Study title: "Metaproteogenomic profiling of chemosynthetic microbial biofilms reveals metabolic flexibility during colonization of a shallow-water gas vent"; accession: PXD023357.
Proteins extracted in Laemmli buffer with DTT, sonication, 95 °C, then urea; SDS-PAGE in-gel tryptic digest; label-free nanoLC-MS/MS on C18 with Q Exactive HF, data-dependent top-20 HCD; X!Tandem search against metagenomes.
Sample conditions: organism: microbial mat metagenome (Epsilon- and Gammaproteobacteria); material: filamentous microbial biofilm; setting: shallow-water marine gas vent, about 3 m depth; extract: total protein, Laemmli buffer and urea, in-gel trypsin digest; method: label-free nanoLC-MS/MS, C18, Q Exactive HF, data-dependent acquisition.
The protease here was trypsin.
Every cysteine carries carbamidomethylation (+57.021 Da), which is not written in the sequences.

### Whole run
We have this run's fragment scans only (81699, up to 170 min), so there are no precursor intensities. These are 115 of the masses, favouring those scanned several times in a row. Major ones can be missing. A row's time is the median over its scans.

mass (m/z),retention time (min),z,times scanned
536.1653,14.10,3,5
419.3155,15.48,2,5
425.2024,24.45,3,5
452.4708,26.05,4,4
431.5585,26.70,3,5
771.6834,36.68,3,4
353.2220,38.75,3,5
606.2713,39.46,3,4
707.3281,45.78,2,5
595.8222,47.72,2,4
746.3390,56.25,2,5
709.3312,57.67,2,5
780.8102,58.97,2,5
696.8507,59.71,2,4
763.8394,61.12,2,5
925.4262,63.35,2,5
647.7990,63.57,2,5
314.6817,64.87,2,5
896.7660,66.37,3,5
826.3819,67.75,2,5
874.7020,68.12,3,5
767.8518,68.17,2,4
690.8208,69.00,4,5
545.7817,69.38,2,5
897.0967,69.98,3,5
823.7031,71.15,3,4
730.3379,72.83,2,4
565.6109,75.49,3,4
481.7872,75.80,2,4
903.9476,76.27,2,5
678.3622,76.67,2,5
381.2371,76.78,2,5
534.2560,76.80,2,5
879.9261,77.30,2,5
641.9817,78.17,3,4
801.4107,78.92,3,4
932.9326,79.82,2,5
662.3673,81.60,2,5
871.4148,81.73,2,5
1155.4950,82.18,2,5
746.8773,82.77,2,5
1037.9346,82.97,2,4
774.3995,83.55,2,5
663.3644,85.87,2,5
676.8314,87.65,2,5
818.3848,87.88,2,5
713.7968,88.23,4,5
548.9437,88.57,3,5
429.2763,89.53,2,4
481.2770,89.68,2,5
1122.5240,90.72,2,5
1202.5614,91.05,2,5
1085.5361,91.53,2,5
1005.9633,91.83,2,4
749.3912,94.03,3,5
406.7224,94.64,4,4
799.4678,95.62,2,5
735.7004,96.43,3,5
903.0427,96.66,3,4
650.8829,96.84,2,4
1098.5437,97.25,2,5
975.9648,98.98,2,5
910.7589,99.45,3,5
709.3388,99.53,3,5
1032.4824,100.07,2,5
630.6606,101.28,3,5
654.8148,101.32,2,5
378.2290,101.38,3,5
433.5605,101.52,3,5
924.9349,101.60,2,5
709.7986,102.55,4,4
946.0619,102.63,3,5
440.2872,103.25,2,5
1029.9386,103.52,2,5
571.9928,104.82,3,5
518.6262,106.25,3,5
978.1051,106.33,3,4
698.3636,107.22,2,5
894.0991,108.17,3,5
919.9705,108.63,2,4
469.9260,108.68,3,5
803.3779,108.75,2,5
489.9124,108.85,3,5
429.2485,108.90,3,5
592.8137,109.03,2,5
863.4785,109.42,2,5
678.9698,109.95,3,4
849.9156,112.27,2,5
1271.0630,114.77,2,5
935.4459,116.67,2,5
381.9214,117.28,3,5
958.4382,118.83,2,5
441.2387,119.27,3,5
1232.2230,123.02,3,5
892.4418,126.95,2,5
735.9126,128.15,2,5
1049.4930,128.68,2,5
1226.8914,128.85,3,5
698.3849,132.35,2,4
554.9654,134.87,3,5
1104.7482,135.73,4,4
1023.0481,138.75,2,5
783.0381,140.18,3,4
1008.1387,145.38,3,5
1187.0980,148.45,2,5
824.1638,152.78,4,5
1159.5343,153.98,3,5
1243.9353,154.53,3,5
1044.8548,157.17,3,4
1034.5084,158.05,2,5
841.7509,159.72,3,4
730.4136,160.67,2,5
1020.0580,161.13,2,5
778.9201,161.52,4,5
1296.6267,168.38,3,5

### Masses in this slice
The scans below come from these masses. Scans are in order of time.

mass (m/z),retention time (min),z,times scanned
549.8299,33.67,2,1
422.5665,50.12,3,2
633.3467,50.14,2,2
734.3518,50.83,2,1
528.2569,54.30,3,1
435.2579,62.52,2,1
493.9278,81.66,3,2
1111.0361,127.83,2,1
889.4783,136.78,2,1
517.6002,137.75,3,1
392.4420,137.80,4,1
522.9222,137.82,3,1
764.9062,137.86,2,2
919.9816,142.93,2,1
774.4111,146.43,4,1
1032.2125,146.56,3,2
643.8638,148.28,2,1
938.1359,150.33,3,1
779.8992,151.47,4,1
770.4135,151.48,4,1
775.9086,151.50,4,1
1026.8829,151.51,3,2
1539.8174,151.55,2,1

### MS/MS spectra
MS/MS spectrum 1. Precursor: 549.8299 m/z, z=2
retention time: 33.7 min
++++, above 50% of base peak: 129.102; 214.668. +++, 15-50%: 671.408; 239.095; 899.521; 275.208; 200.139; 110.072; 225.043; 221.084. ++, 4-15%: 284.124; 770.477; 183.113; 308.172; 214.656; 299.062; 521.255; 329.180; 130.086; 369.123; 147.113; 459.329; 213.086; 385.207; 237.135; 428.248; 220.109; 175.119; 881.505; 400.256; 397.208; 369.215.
Sequence: AKEVPDAIKK
Match probability: 99%
Marked peaks: 129.102 y1-H2O, 130.086 y1-NH3, 147.113 y1, 183.113 b2-NH3, 200.139 b2, 275.208 y2, 284.124 int PDA, 329.180 b3, 397.208 int PDAI, 400.256 a4, 428.248 b4, 459.329 y4, 671.408 y6, 770.477 y7, 881.505 y8-H2O, 899.521 y8

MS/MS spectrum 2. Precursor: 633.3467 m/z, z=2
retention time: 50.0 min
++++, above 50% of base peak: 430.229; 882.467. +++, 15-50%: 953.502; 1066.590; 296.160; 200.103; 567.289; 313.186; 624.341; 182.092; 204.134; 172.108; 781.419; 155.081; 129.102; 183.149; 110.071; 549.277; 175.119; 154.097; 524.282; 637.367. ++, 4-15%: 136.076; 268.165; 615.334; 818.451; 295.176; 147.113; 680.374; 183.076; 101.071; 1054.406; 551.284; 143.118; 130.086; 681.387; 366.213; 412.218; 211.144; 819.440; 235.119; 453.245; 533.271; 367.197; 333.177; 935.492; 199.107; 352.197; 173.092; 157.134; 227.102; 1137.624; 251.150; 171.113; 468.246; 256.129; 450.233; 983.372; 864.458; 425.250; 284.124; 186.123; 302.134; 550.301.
Sequence: QALATTIHPEGK
Match probability: 99%
Marked peaks: 101.071 a1, 110.071 Imm-H, 129.102 y1-H2O, 130.086 y1-NH3, 147.113 y1, 155.081 int AT-H2O, 172.108 a2, 173.092 int AT, 182.092 b2-H2O, 183.076 b2-NH3, 186.123 y2-H2O, 199.107 int PE-CO, 200.103 b2, 204.134 y2, 227.102 int PE, 235.119 int HP, 251.150 int IH, 284.124 int PEG, 295.176 b3-H2O, 296.160 b3-NH3, 313.186 b3, 333.177 y3, 352.197 int TIH, 366.213 b4-H2O, 367.197 b4-NH3, 412.218 y4-H2O, 430.229 y4, 453.245 int TTIH, 468.246 b5-NH3, 549.277 y5-H2O, 551.284 b11-H2O^2, 567.289 y5, 624.341 precursor-H2O^2, 680.374 y6, 681.387 b7-H2O, 781.419 y7, 818.451 b8-H2O, 819.440 b8-NH3, 864.458 y8-H2O, 882.467 y8, 935.492 y9-H2O, 953.502 y9, 1066.590 y10, 1137.624 y11

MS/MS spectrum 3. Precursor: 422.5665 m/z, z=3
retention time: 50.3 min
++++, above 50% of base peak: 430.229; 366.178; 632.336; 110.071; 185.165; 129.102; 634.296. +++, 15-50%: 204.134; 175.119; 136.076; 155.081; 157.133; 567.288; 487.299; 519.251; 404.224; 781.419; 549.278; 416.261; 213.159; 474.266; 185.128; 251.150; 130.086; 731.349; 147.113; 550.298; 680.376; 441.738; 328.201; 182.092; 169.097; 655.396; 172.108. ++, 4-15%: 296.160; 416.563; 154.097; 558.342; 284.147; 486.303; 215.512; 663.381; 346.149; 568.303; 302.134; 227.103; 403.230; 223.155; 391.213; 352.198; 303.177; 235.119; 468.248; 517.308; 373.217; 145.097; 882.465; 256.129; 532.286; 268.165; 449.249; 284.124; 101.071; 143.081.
The same neutral mass as scan 2, in a different charge state and at about the same time. The peaks in common include scan 2's y1, y2, y4, y5, y6, y7 and y8.
Sequence: QALATTIHPEGK
Match probability: 99%
Marked peaks: 101.071 a1, 110.071 Imm-H, 129.102 y1-H2O, 130.086 y1-NH3, 147.113 y1, 172.108 a2, 182.092 b2-H2O, 204.134 y2, 284.124 int PEG, 284.147 y5^2, 296.160 b3-NH3, 352.198 int TIH, 391.213 y7^2, 416.563 precursor-H2O^3, 430.229 y4, 441.738 y8^2, 449.249 int TIHP, 468.248 b5-NH3, 549.278 y5-H2O, 567.288 y5, 568.303 b6-H2O, 680.376 y6, 781.419 y7, 882.465 y8

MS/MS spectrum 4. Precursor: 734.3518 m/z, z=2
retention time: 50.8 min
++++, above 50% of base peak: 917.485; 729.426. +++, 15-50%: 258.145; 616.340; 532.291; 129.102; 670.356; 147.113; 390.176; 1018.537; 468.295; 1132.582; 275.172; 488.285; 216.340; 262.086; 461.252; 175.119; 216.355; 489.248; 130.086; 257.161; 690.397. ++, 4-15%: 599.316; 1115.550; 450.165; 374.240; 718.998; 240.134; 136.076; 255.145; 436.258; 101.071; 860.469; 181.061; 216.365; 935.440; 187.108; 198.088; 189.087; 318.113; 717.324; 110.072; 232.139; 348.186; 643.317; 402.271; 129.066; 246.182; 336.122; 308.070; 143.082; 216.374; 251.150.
Sequence: TSM(ox)NTGMIQNVQK
Match probability: 99%
Marked peaks: 101.071 Imm-Q, 129.102 y1-H2O, 130.086 y1-NH3, 147.113 y1, 189.087 b2, 257.161 y2-H2O, 258.145 y2-NH3, 262.086 int M(ox)N, 275.172 y2, 318.113 b3-H2O, 336.122 b3, 374.240 y3, 450.165 b4, 488.285 y4, 599.316 y5-NH3, 616.340 y5, 729.426 y6, 860.469 y7, 917.485 y8, 1018.537 y9, 1115.550 y10-NH3, 1132.582 y10

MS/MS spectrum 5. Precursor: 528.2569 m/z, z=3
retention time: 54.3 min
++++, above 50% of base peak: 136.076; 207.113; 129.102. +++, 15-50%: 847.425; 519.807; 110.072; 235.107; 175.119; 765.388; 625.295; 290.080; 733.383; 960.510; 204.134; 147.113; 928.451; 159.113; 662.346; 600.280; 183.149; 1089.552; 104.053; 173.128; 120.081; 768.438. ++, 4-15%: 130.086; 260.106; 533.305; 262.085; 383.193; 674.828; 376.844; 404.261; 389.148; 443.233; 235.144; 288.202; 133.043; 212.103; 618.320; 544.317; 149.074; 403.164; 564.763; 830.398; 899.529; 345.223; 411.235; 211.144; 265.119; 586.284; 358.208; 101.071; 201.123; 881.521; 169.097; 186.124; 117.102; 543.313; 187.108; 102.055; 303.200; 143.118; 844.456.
Sequence: no confident match

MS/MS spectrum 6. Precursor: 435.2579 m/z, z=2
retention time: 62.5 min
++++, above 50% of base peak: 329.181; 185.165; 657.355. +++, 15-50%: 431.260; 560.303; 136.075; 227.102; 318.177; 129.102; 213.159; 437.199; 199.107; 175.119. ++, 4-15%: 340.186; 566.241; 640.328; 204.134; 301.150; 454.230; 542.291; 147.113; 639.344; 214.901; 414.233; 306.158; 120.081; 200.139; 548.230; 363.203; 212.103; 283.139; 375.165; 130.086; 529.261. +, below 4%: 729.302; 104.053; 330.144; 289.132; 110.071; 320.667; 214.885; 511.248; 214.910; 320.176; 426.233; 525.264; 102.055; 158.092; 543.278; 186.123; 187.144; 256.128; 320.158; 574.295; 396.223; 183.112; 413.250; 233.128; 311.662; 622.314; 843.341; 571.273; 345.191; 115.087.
Sequence: VLPELNGK
Match probability: 95%
Marked peaks: 102.055 Imm-E, 129.102 y1-H2O, 130.086 y1-NH3, 147.113 y1, 185.165 a2, 186.123 y2-H2O, 199.107 int PE-CO, 204.134 y2, 213.159 b2, 227.102 int PE, 301.150 y3-NH3, 318.177 y3, 320.176 y6-H2O^2, 320.667 y6-NH3^2, 329.181 y6^2, 340.186 int LPE, 413.250 y4-H2O, 414.233 y4-NH3, 431.260 y4, 454.230 int PELN, 511.248 int PELNG, 542.291 y5-H2O, 543.278 y5-NH3, 560.303 y5, 639.344 y6-H2O, 640.328 y6-NH3, 657.355 y6

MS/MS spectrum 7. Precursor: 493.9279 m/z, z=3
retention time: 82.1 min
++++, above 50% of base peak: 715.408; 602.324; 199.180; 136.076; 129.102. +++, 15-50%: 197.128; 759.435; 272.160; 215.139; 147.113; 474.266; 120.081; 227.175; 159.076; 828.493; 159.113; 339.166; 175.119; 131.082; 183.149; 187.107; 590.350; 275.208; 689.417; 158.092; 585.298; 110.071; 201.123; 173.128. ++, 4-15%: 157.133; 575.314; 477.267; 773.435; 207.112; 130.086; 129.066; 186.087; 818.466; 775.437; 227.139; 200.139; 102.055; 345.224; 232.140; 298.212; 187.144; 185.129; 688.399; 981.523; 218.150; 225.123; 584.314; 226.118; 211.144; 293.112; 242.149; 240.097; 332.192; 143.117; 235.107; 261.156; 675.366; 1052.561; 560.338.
Sequence: EINAAYEVLSDKK
Match probability: 99%
Marked peaks: 102.055 a1, 129.102 y1-H2O, 130.086 y1-NH3, 136.076 Imm-Y, 147.113 y1, 187.107 y3-NH3^2, 215.139 a2, 225.123 b2-H2O, 275.208 y2, 339.166 b3-H2O, 477.267 y4, 590.350 y5, 689.417 y6, 818.466 y7, 981.523 y8, 1052.561 y9

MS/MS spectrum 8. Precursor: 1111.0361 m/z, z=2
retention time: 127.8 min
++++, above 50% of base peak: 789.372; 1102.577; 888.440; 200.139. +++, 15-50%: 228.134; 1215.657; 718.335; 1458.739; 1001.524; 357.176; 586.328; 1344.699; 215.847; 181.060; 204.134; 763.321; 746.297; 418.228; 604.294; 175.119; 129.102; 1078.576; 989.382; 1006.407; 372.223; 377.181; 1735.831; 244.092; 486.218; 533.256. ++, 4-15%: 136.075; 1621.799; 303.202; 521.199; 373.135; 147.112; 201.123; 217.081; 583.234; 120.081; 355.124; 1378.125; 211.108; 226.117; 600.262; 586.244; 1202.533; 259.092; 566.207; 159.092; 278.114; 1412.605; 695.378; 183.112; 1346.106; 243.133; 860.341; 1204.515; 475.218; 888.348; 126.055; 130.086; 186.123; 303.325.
Sequence: NLEENYNEITIVANADDVGK
Match probability: 99%
Marked peaks: 129.102 y1-H2O, 130.086 y1-NH3, 136.075 Imm-Y, 147.112 y1, 186.123 y2-H2O, 200.139 a2, 204.134 y2, 211.108 b2-NH3, 228.134 b2, 243.133 int LE, 244.092 int EN, 259.092 int EE, 278.114 int NY, 303.202 y3, 355.124 int EEN-H2O, 357.176 b3, 373.135 int EEN, 418.228 y4, 486.218 b4, 521.199 int ENYN, 533.256 y5, 583.234 b5-NH3, 600.262 b5, 604.294 y6, 718.335 y7, 746.297 b6-NH3, 763.321 b6, 789.372 y8, 860.341 b7-NH3, 888.440 y9, 989.382 b8-NH3, 1001.524 y10, 1006.407 b8, 1102.577 y11, 1202.533 b10-H2O, 1215.657 y12, 1344.699 y13, 1458.739 y14, 1621.799 y15, 1735.831 y16

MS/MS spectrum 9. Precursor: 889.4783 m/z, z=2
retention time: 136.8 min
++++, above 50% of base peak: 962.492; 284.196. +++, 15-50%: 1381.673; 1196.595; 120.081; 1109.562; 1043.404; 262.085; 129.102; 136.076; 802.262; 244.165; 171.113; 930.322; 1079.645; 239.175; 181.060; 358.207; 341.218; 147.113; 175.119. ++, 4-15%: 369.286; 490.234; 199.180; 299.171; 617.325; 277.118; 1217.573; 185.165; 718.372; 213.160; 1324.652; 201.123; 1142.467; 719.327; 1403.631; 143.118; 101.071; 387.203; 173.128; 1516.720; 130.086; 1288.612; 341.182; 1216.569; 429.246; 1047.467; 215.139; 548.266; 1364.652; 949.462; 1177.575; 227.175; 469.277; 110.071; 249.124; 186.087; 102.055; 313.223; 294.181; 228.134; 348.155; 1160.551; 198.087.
Sequence: IGIIGQSFPFTSTANPK
Match probability: 99%
Marked peaks: 101.071 Imm-Q, 120.081 Imm-F, 129.102 y1-H2O, 130.086 y1-NH3, 143.118 a2, 147.113 y1, 171.113 b2, 186.087 int GQ, 199.180 int II-CO, 227.175 int II, 244.165 y2, 249.124 int FT, 284.196 b3, 299.171 int IGQ, 341.182 y3-NH3, 341.218 int GIIG, 358.207 y3, 429.246 y4, 617.325 y6, 718.372 y7, 962.492 y9, 1109.562 y10, 1196.595 y11, 1324.652 y12, 1364.652 y13-NH3, 1381.673 y13

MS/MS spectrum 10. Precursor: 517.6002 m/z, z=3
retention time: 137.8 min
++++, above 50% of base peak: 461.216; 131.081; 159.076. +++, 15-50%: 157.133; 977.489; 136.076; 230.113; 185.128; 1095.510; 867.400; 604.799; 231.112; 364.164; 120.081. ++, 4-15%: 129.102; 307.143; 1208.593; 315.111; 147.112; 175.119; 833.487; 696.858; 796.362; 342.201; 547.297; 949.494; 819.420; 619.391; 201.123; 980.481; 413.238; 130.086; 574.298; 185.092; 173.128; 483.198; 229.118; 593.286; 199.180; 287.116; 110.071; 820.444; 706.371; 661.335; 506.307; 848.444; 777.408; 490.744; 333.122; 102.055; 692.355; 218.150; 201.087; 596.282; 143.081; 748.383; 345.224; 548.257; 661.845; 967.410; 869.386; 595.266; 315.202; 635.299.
Sequence: SAAILDLAAEIPGCK with a sodium ion in place of a proton (+21.982 Da); the site is not settled
Match probability: 90%
Marked peaks: 102.055 Imm-E, 129.102 y1-H2O, 130.086 y1-NH3, 131.081 a2, 143.081 int AA, 147.112 y1, 157.133 int AI-CO, 159.076 b2, 185.128 int AI, 201.087 int AE, 230.113 b3, 231.112 y4^2, 307.143 y2, 315.111 int PGC, 364.164 y3, 461.216 y4, 548.257 y10^2, 574.298 y5, 593.286 b6, 596.282 y11-NH3^2, 604.799 y11^2, 661.335 y12^2, 696.858 y13^2, 706.371 b7, 777.408 b8, 848.444 b9, 949.494 a10, 977.489 b10, 1095.510 y10, 1208.593 y11

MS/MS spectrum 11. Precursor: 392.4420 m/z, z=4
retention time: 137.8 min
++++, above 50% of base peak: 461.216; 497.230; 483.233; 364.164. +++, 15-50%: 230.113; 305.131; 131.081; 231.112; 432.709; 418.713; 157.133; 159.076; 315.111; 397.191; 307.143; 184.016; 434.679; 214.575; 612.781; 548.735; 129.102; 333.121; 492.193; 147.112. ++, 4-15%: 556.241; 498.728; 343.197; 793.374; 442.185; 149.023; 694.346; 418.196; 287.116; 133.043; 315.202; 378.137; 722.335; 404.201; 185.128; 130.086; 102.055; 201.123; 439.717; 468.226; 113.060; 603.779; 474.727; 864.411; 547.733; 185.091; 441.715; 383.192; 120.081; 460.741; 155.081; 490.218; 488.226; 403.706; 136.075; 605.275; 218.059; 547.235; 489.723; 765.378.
Against scan 10, this peptide measures about 15.96 Da heavier. Recurring here: that scan's b2, b3, y1, y2, y3, y4 and y4^2. Moved by the same mass, divided by the ion's charge: that scan's b7 to 722.335, b8 to 793.374, b9 to 864.411, y10^2 to 556.241, y11^2 to 612.781.
Sequence: SAAILDLAAEIPGCK with a calcium ion in place of two protons (+37.947 Da) (unlocalised)
Match probability: 90%
Marked peaks: 102.055 Imm-E, 129.102 y1-H2O, 130.086 y1-NH3, 131.081 a2, 133.043 Imm-C(cam), 147.112 y1, 159.076 b2, 230.113 b3, 231.112 y4^2, 307.143 y2, 315.111 int PGC, 315.202 a4, 343.197 b4, 364.164 y3, 461.216 y4, 547.235 y10-H2O^2, 547.733 y10-H2O^2 iso1, 556.241 y10^2, 603.779 y11-H2O^2, 612.781 y11^2, 694.346 a7, 722.335 b7, 765.378 a8, 793.374 b8, 864.411 b9

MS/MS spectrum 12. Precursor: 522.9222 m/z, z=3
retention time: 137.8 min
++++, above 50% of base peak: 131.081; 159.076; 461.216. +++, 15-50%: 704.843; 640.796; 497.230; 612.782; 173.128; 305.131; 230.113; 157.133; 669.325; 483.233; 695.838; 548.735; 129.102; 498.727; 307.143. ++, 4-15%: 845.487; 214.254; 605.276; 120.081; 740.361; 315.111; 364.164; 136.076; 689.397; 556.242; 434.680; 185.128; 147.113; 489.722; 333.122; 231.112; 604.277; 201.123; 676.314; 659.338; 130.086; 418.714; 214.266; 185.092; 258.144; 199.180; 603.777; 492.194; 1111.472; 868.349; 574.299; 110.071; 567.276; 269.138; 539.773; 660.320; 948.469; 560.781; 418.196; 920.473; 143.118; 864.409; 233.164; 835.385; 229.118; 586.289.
Same neutral mass as scan 11, at another charge and at about the same time. Shared peaks include scan 11's b9, y1, y2, y3, y4, y4^2, y10^2 and y11^2.
Sequence: SAAILDLAAEIPGCK and a calcium ion in place of two protons (+37.947 Da), position not fixed by the fragments
Match probability: 90%
Marked peaks: 129.102 y1-H2O, 130.086 y1-NH3, 131.081 a2, 147.113 y1, 157.133 int AI-CO, 159.076 b2, 185.128 int AI, 230.113 b3, 231.112 y4^2, 307.143 y2, 315.111 int PGC, 364.164 y3, 461.216 y4, 556.242 y10^2, 574.299 y5, 603.777 y11-H2O^2, 604.277 y11-H2O^2 iso1, 612.782 y11^2, 660.320 y12-H2O^2, 669.325 y12^2, 695.838 y13-H2O^2, 704.843 y13^2, 740.361 y14^2, 864.409 b9, 1111.472 y10

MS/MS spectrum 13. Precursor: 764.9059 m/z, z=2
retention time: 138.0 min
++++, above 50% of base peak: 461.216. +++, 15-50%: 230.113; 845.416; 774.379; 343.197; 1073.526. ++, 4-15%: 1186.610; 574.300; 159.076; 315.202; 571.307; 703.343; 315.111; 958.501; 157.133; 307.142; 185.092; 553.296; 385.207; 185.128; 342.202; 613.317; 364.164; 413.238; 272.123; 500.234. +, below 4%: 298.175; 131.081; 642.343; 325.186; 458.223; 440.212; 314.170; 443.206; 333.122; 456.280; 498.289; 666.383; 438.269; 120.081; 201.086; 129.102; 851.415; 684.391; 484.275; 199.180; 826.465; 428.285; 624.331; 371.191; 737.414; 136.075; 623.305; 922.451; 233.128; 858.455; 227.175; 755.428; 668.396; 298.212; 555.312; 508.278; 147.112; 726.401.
Compared with scan 10, the neutral mass is about 21.98 Da lighter. Shared peaks include scan 10's b2, b3, y1, y2, y3, y4 and y5. Shifted by that mass: scan 10's b6 to 571.307, b7 to 684.391, b8 to 755.428, b9 to 826.465, y10 to 1073.526.
Sequence: SAAILDLAAEIPGCK
Match probability: 99%
Marked peaks: 129.102 y1-H2O, 131.081 a2, 147.112 y1, 157.133 int AI-CO, 159.076 b2, 185.128 int AI, 199.180 int IL-CO, 201.086 int AE, 227.175 int IL, 230.113 b3, 272.123 int AAE, 298.212 int AIL, 307.142 y2, 314.170 int AEI, 315.111 int PGC, 315.202 a4, 325.186 b4-H2O, 342.202 int ILD, 343.197 b4, 364.164 y3, 371.191 int DLAA, 385.207 int LAAE, 413.238 int AILD, 428.285 a5, 438.269 b5-H2O, 443.206 y4-H2O, 456.280 b5, 461.216 y4, 553.296 b6-H2O, 571.307 b6, 574.300 y5, 666.383 b7-H2O, 684.391 b7, 703.343 y6, 737.414 b8-H2O, 755.428 b8, 774.379 y7, 826.465 b9, 845.416 y8, 958.501 y9, 1073.526 y10, 1186.610 y11

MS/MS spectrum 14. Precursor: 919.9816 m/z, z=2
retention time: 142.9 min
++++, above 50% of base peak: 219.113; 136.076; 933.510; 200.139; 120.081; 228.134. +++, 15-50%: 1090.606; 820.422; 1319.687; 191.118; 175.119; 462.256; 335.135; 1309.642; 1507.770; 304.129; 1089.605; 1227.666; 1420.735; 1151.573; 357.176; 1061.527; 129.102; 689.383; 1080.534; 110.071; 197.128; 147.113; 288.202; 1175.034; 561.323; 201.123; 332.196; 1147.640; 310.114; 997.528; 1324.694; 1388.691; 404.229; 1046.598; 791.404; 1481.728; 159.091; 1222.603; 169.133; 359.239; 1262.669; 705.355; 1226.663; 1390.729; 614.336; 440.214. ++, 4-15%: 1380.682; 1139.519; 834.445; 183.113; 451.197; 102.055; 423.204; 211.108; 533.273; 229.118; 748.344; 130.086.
Sequence: NGYLYHGVVAAFADALR with an M+2 precursor
Match probability: 85%
Runners-up: other, probability 15%
Marked peaks: 110.071 Imm-H, 120.081 Imm-F, 136.076 Imm-Y, 175.119 y1, 288.202 y2, 335.135 b3, 359.239 y3, 440.214 int YLY, 748.344 b6, 834.445 y8, 933.510 y9, 1089.605 y11, 1090.606 y11 iso1, 1226.663 y12, 1227.666 y12 iso1

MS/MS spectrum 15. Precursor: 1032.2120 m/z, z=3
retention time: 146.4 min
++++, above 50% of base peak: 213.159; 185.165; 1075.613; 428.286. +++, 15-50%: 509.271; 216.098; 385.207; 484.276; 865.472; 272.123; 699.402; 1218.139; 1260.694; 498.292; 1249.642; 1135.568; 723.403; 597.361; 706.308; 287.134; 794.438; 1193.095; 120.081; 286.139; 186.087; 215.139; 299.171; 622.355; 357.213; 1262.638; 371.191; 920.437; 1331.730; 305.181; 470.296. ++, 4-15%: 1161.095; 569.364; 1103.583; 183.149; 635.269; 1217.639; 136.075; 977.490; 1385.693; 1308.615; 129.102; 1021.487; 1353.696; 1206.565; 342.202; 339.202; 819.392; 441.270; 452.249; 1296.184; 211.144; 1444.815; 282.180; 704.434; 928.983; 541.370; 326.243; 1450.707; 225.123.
Sequence: VLLDGVIDGQLDGAHM(ox)LAGQPLAATIGFGTK
Match probability: 99%
Marked peaks: 120.081 Imm-F, 129.102 y1-H2O, 183.149 int PL-CO, 185.165 a2, 186.087 int GQ, 211.144 int PL, 213.159 b2, 215.139 int TI, 272.123 int DGV, 282.180 int PLA, 286.139 int LDG, 299.171 int GQL, 305.181 y3, 326.243 b3, 339.202 int QPL, 342.202 int LLD, 357.213 int LAAT, 385.207 int LDGV, 441.270 b4, 452.249 y4, 470.296 a5, 498.292 b5, 509.271 y5, 569.364 a6, 597.361 b6, 622.355 y6, 723.403 y7, 794.438 y8, 865.472 y9, 928.983 y19^2, 977.490 y20-H2O^2, 1075.613 y11, 1161.095 y24-CH4SO^2, 1193.095 y24^2, 1217.639 y25-CH4SO^2, 1218.139 y25-CH4SO^2 iso1, 1249.642 y25^2, 1260.694 y13, 1331.730 y14, 1444.815 y15

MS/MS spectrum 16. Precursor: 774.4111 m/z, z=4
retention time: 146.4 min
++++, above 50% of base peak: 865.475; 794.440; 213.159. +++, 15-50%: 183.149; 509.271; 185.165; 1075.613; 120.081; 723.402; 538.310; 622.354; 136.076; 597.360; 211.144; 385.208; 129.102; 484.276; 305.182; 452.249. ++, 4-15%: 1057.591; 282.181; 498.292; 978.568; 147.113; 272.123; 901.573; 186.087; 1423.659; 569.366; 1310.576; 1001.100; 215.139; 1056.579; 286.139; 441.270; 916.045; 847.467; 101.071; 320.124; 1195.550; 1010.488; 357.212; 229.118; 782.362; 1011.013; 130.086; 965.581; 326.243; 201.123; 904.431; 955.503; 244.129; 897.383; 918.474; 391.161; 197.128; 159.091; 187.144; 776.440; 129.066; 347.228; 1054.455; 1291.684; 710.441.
Same neutral mass as scan 15, in a different charge state and at about the same time. The peaks in common include scan 15's y3, y4, y5, y6, y7, y8, y9 and y11.
Sequence: VLLDGVIDGQLDGAHM(ox)LAGQPLAATIGFGTK
Match probability: 99%
Marked peaks: 101.071 Imm-Q, 120.081 Imm-F, 129.066 int GA, 129.102 y1-H2O, 130.086 y1-NH3, 147.113 y1, 183.149 int PL-CO, 185.165 a2, 186.087 int GQ, 187.144 int TI-CO, 197.128 int TI-H2O, 201.123 int LD-CO, 211.144 int PL, 213.159 b2, 215.139 int TI, 229.118 int LD, 244.129 int AAT, 272.123 int DGV, 282.181 int PLA, 286.139 int LDG, 305.182 y3, 326.243 b3, 357.212 int LAAT, 385.208 int LDGV, 441.270 b4, 452.249 y4, 498.292 b5, 509.271 y5, 538.310 y11^2, 569.366 a6, 597.360 b6, 622.354 y6, 710.441 b7, 723.402 y7, 794.440 y8, 847.467 y9-H2O, 865.475 y9, 978.568 y10, 1075.613 y11

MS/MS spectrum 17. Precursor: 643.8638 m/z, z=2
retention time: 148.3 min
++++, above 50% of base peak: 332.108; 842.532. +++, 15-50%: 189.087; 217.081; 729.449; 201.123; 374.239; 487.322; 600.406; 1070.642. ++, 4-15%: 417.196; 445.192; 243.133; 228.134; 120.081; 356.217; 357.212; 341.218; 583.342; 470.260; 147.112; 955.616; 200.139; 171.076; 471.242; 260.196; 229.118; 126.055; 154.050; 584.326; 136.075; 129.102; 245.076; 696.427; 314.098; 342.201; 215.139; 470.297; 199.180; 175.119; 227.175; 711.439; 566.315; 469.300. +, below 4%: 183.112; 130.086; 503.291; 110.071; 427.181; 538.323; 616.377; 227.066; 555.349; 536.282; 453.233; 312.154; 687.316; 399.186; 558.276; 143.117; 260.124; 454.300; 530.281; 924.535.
Sequence: not identified

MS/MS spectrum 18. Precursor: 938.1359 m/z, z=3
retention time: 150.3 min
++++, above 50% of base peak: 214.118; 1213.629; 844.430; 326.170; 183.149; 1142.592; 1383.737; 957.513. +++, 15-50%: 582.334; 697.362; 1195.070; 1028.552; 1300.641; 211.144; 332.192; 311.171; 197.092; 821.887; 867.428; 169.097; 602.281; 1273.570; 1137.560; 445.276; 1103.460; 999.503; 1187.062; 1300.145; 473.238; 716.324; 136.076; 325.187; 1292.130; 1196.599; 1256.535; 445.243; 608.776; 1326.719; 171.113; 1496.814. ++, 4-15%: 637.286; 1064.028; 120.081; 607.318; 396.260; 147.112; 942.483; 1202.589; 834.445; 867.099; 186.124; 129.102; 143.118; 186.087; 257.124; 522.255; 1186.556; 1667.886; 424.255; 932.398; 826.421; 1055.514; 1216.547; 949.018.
Sequence: VNPIDFENSEGNLGIANAIFDHLGQK
Match probability: 99%
Marked peaks: 120.081 Imm-F, 129.102 y1-H2O, 143.118 int LG-CO, 147.112 y1, 171.113 int LG, 183.149 int PI-CO, 186.087 int AN, 186.124 a2, 197.092 b2-NH3, 211.144 int PI, 214.118 b2, 257.124 int ANA, 311.171 b3, 325.187 int NPI, 326.170 int PID, 332.192 y3, 396.260 a4, 424.255 b4, 445.276 y4, 473.238 int PIDF, 522.255 b5-NH3, 582.334 y5, 602.281 int PIDFE, 607.318 y11^2, 697.362 y6, 716.324 int PIDFEN, 826.421 y7-H2O, 834.445 y16^2, 844.430 y7, 867.099 y24^3, 867.428 y24^3 iso1, 942.483 y18^2, 957.513 y8, 999.503 y19^2, 1028.552 y9, 1055.514 y20-NH3^2, 1064.028 y20^2, 1137.560 y21^2, 1142.592 y10, 1186.556 y22-NH3^2, 1187.062 y22-NH3^2 iso1, 1195.070 y22^2, 1196.599 y11-NH3, 1213.629 y11, 1300.145 y24^2, 1300.641 y24^2 iso1, 1326.719 y12, 1383.737 y13, 1496.814 y14, 1667.886 y16

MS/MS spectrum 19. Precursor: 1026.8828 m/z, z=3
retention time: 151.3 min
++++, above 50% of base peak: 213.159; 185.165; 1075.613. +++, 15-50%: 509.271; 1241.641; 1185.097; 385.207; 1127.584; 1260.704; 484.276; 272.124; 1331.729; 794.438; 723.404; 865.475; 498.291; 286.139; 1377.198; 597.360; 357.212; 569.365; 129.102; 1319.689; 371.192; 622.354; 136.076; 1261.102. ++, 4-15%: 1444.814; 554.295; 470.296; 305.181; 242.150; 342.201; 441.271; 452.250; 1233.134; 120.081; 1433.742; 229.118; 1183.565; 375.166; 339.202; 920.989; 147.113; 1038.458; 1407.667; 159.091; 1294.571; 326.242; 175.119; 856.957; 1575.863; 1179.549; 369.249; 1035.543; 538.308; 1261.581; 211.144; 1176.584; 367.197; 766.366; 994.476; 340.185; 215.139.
Relative to scan 15, the neutral mass is about 15.99 Da lighter. Recurring here: scan 15's y6, y7, y8, y9, y11, y13, y14 and y15. Moved by the same mass, divided by the ion's charge: that scan's y19^2 to 920.989, y24^2 to 1185.097, y25^2 to 1241.641.
Sequence: VLLDGVIDGQLDGAHMLAGQPLAATIGFGTK
Match probability: 99%
Marked peaks: 120.081 Imm-F, 129.102 y1-H2O, 147.113 y1, 185.165 a2, 211.144 int PL, 213.159 b2, 215.139 int TI, 229.118 int LD, 242.150 int QL, 272.124 int DGV, 286.139 int LDG, 305.181 y3, 326.242 b3, 339.202 int QPL, 342.201 int LLD, 357.212 int LAAT, 385.207 int LDGV, 441.271 b4, 452.250 y4, 470.296 a5, 498.291 b5, 509.271 y5, 538.308 y11^2, 569.365 a6, 597.360 b6, 622.354 y6, 723.404 y7, 794.438 y8, 856.957 y17^2, 865.475 y9, 920.989 y19^2, 1075.613 y11, 1127.584 y23^2, 1176.584 y24-NH3^2, 1185.097 y24^2, 1233.134 y25-NH3^2, 1241.641 y25^2, 1260.704 y13, 1319.689 y27^2, 1331.729 y14, 1377.198 y28^2, 1433.742 y29^2, 1444.814 y15, 1575.863 y16

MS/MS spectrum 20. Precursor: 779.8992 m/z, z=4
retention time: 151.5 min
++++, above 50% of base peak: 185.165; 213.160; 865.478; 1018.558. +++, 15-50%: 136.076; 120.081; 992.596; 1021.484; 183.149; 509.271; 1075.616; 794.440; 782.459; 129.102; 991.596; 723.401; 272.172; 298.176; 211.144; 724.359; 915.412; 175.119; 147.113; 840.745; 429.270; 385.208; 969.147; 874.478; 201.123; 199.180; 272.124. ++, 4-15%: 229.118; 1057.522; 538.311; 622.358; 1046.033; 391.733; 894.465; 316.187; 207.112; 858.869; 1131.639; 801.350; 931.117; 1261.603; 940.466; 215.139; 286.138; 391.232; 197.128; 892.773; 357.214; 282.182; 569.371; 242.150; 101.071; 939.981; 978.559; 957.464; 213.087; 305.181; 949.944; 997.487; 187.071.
Against scan 19, this peptide measures about 37.94 Da heavier. The peaks in common include that scan's y3, y5, y6, y7, y8, y9, y11 and y11^2.
Sequence: VLLDGVIDGQLDGAHMLAGQPLAATIGFGTK plus a calcium ion in place of two protons (+37.947 Da), site not determined
Match probability: 90%
Marked peaks: 101.071 Imm-Q, 120.081 Imm-F, 129.102 y1-H2O, 147.113 y1, 183.149 int PL-CO, 185.165 a2, 197.128 int TI-H2O, 201.123 int LD-CO, 211.144 int PL, 213.160 b2, 215.139 int TI, 229.118 int LD, 242.150 int QL, 272.124 int DGV, 282.182 int PLA, 286.138 int LDG, 305.181 y3, 357.214 int LAAT, 385.208 int LDGV, 509.271 y5, 538.311 y11^2, 622.358 y6, 723.401 y7, 794.440 y8, 840.745 y25^3, 865.478 y9, 892.773 y27^3, 931.117 y28^3, 957.464 b19^2, 978.559 y10, 997.487 y20^2, 1021.484 b20^2, 1075.616 y11

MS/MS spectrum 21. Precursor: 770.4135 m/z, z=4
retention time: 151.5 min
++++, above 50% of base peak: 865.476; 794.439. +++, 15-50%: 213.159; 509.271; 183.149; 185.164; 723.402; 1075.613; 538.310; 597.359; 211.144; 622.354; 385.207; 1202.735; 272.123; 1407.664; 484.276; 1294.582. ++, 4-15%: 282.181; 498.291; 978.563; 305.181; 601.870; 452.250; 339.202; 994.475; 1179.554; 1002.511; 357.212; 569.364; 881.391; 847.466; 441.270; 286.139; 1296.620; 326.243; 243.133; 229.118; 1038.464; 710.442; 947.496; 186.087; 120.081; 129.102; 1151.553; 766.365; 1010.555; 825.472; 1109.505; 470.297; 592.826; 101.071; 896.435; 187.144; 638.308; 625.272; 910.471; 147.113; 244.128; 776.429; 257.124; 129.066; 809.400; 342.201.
Same neutral mass as scan 19, at another charge and at about the same time. Shared peaks include that scan's y4, y5, y6, y7, y8, y9, y11 and y11^2.
Sequence: VLLDGVIDGQLDGAHMLAGQPLAATIGFGTK
Match probability: 99%
Marked peaks: 101.071 Imm-Q, 120.081 Imm-F, 129.066 int GA, 129.102 y1-H2O, 147.113 y1, 183.149 int PL-CO, 185.164 a2, 186.087 int GQ, 211.144 int PL, 213.159 b2, 229.118 int LD, 244.128 int AAT, 257.124 int AGQ, 272.123 int DGV, 282.181 int PLA, 286.139 int LDG, 305.181 y3, 326.243 b3, 339.202 int QPL, 342.201 int LLD, 357.212 int LAAT, 385.207 int LDGV, 441.270 b4, 452.250 y4, 470.297 a5, 498.291 b5, 509.271 y5, 538.310 y11^2, 569.364 a6, 597.359 b6, 622.354 y6, 710.442 b7, 723.402 y7, 776.429 y8-H2O, 794.439 y8, 809.400 b16-NH3^2, 825.472 b8, 847.466 y9-H2O, 865.476 y9, 978.563 y10, 1002.511 b20^2, 1010.555 b10, 1075.613 y11

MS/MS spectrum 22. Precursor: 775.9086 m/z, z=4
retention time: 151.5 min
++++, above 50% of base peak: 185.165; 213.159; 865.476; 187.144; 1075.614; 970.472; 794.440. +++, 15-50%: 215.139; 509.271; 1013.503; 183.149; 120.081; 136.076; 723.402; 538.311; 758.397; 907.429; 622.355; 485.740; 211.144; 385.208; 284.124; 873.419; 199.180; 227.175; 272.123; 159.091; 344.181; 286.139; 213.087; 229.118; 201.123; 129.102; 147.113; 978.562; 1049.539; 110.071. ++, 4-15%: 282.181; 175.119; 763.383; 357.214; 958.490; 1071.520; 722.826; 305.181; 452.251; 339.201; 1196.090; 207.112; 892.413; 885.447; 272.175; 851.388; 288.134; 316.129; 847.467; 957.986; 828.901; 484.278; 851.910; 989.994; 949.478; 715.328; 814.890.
Against scan 19, this peptide measures about 21.98 Da heavier. Shared peaks include that scan's y4, y5, y6, y7, y8, y9, y11 and y11^2. Moved by the same mass, divided by the ion's charge: scan 19's y24^2 to 1196.090.
Sequence: VLLDGVIDGQLDGAHMLAGQPLAATIGFGTK and a sodium ion in place of a proton (+21.982 Da), position not fixed by the fragments
Match probability: 90%
Marked peaks: 110.071 Imm-H, 120.081 Imm-F, 129.102 y1-H2O, 147.113 y1, 183.149 int PL-CO, 185.165 a2, 187.144 int TI-CO, 199.180 int LL-CO, 201.123 int LD-CO, 211.144 int PL, 213.159 b2, 215.139 int TI, 227.175 int LL, 229.118 int LD, 272.123 int DGV, 282.181 int PLA, 286.139 int LDG, 305.181 y3, 339.201 int QPL, 357.214 int LAAT, 385.208 int LDGV, 452.251 y4, 509.271 y5, 538.311 y11^2, 622.355 y6, 723.402 y7, 763.383 b15^2, 794.440 y8, 828.901 b16^2, 847.467 y9-H2O, 865.476 y9, 885.447 b17^2, 949.478 b19^2, 978.562 y10, 1013.503 b20^2, 1075.614 y11, 1196.090 y24^2

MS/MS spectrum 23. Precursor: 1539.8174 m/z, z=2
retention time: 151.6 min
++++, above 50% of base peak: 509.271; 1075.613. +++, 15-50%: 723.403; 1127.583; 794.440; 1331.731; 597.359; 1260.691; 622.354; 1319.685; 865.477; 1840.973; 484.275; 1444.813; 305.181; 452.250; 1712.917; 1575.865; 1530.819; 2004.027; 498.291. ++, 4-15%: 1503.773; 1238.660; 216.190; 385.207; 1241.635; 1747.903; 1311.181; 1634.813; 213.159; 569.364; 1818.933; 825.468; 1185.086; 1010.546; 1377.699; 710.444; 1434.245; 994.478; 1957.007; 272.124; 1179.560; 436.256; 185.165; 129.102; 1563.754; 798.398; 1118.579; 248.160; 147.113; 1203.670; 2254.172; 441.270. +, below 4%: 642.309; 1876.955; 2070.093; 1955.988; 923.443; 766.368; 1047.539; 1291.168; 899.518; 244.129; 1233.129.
Same neutral mass as scan 21, at another charge and at about the same time. Recurring here: scan 21's y3, y4, y5, y6, y7, y8, y9 and y11.
Sequence: VLLDGVIDGQLDGAHMLAGQPLAATIGFGTK
Match probability: 99%
Marked peaks: 129.102 y1-H2O, 147.113 y1, 185.165 a2, 213.159 b2, 244.129 int AAT, 248.160 y2, 272.124 int DGV, 305.181 y3, 385.207 int LDGV, 441.270 b4, 452.250 y4, 498.291 b5, 509.271 y5, 569.364 a6, 597.359 b6, 622.354 y6, 710.444 b7, 723.403 y7, 794.440 y8, 825.468 b8, 865.477 y9, 1010.546 b10, 1075.613 y11, 1118.579 y23-H2O^2, 1127.583 y23^2, 1203.670 y12, 1233.129 y25-NH3^2, 1238.660 b12, 1241.635 y25^2, 1260.691 y13, 1291.168 y26^2, 1311.181 y27-NH3^2, 1319.685 y27^2, 1331.731 y14, 1444.813 y15, 1503.773 b15, 1530.819 precursor-H2O^2, 1575.865 y16, 1634.813 b16, 1712.917 y17, 1747.903 b17, 1818.933 b18, 1840.973 y19, 1955.988 y20, 2004.027 b20, 2254.172 y23

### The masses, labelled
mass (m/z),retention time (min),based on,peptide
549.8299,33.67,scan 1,AKEVPDAIKK
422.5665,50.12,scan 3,QALATTIHPEGK
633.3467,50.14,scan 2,QALATTIHPEGK
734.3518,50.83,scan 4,TSM(ox)NTGMIQNVQK
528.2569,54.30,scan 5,not assigned
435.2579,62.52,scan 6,VLPELNGK
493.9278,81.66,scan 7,EINAAYEVLSDKK
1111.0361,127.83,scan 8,NLEENYNEITIVANADDVGK
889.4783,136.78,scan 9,IGIIGQSFPFTSTANPK
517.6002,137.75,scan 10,SAAILDLAAEIPGCK with a sodium ion in place of a proton (+21.982 Da); the site is not settled
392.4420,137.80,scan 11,"SAAILDLAAEIPGCK, carrying a calcium ion in place of two protons (+37.947 Da) at an undetermined site"
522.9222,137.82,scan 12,SAAILDLAAEIPGCK with a calcium ion in place of two protons (+37.947 Da) (unlocalised)
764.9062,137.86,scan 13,SAAILDLAAEIPGCK
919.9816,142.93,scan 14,NGYLYHGVVAAFADALR with an M+2 precursor
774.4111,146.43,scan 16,VLLDGVIDGQLDGAHM(ox)LAGQPLAATIGFGTK
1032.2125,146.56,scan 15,VLLDGVIDGQLDGAHM(ox)LAGQPLAATIGFGTK
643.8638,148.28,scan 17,not assigned
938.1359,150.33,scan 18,VNPIDFENSEGNLGIANAIFDHLGQK
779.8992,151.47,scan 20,"VLLDGVIDGQLDGAHMLAGQPLAATIGFGTK plus a calcium ion in place of two protons (+37.947 Da), site not determined"
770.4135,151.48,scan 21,VLLDGVIDGQLDGAHMLAGQPLAATIGFGTK
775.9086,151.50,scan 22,"VLLDGVIDGQLDGAHMLAGQPLAATIGFGTK plus a sodium ion in place of a proton (+21.982 Da), site not determined"
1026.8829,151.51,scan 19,VLLDGVIDGQLDGAHMLAGQPLAATIGFGTK
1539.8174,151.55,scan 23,VLLDGVIDGQLDGAHMLAGQPLAATIGFGTK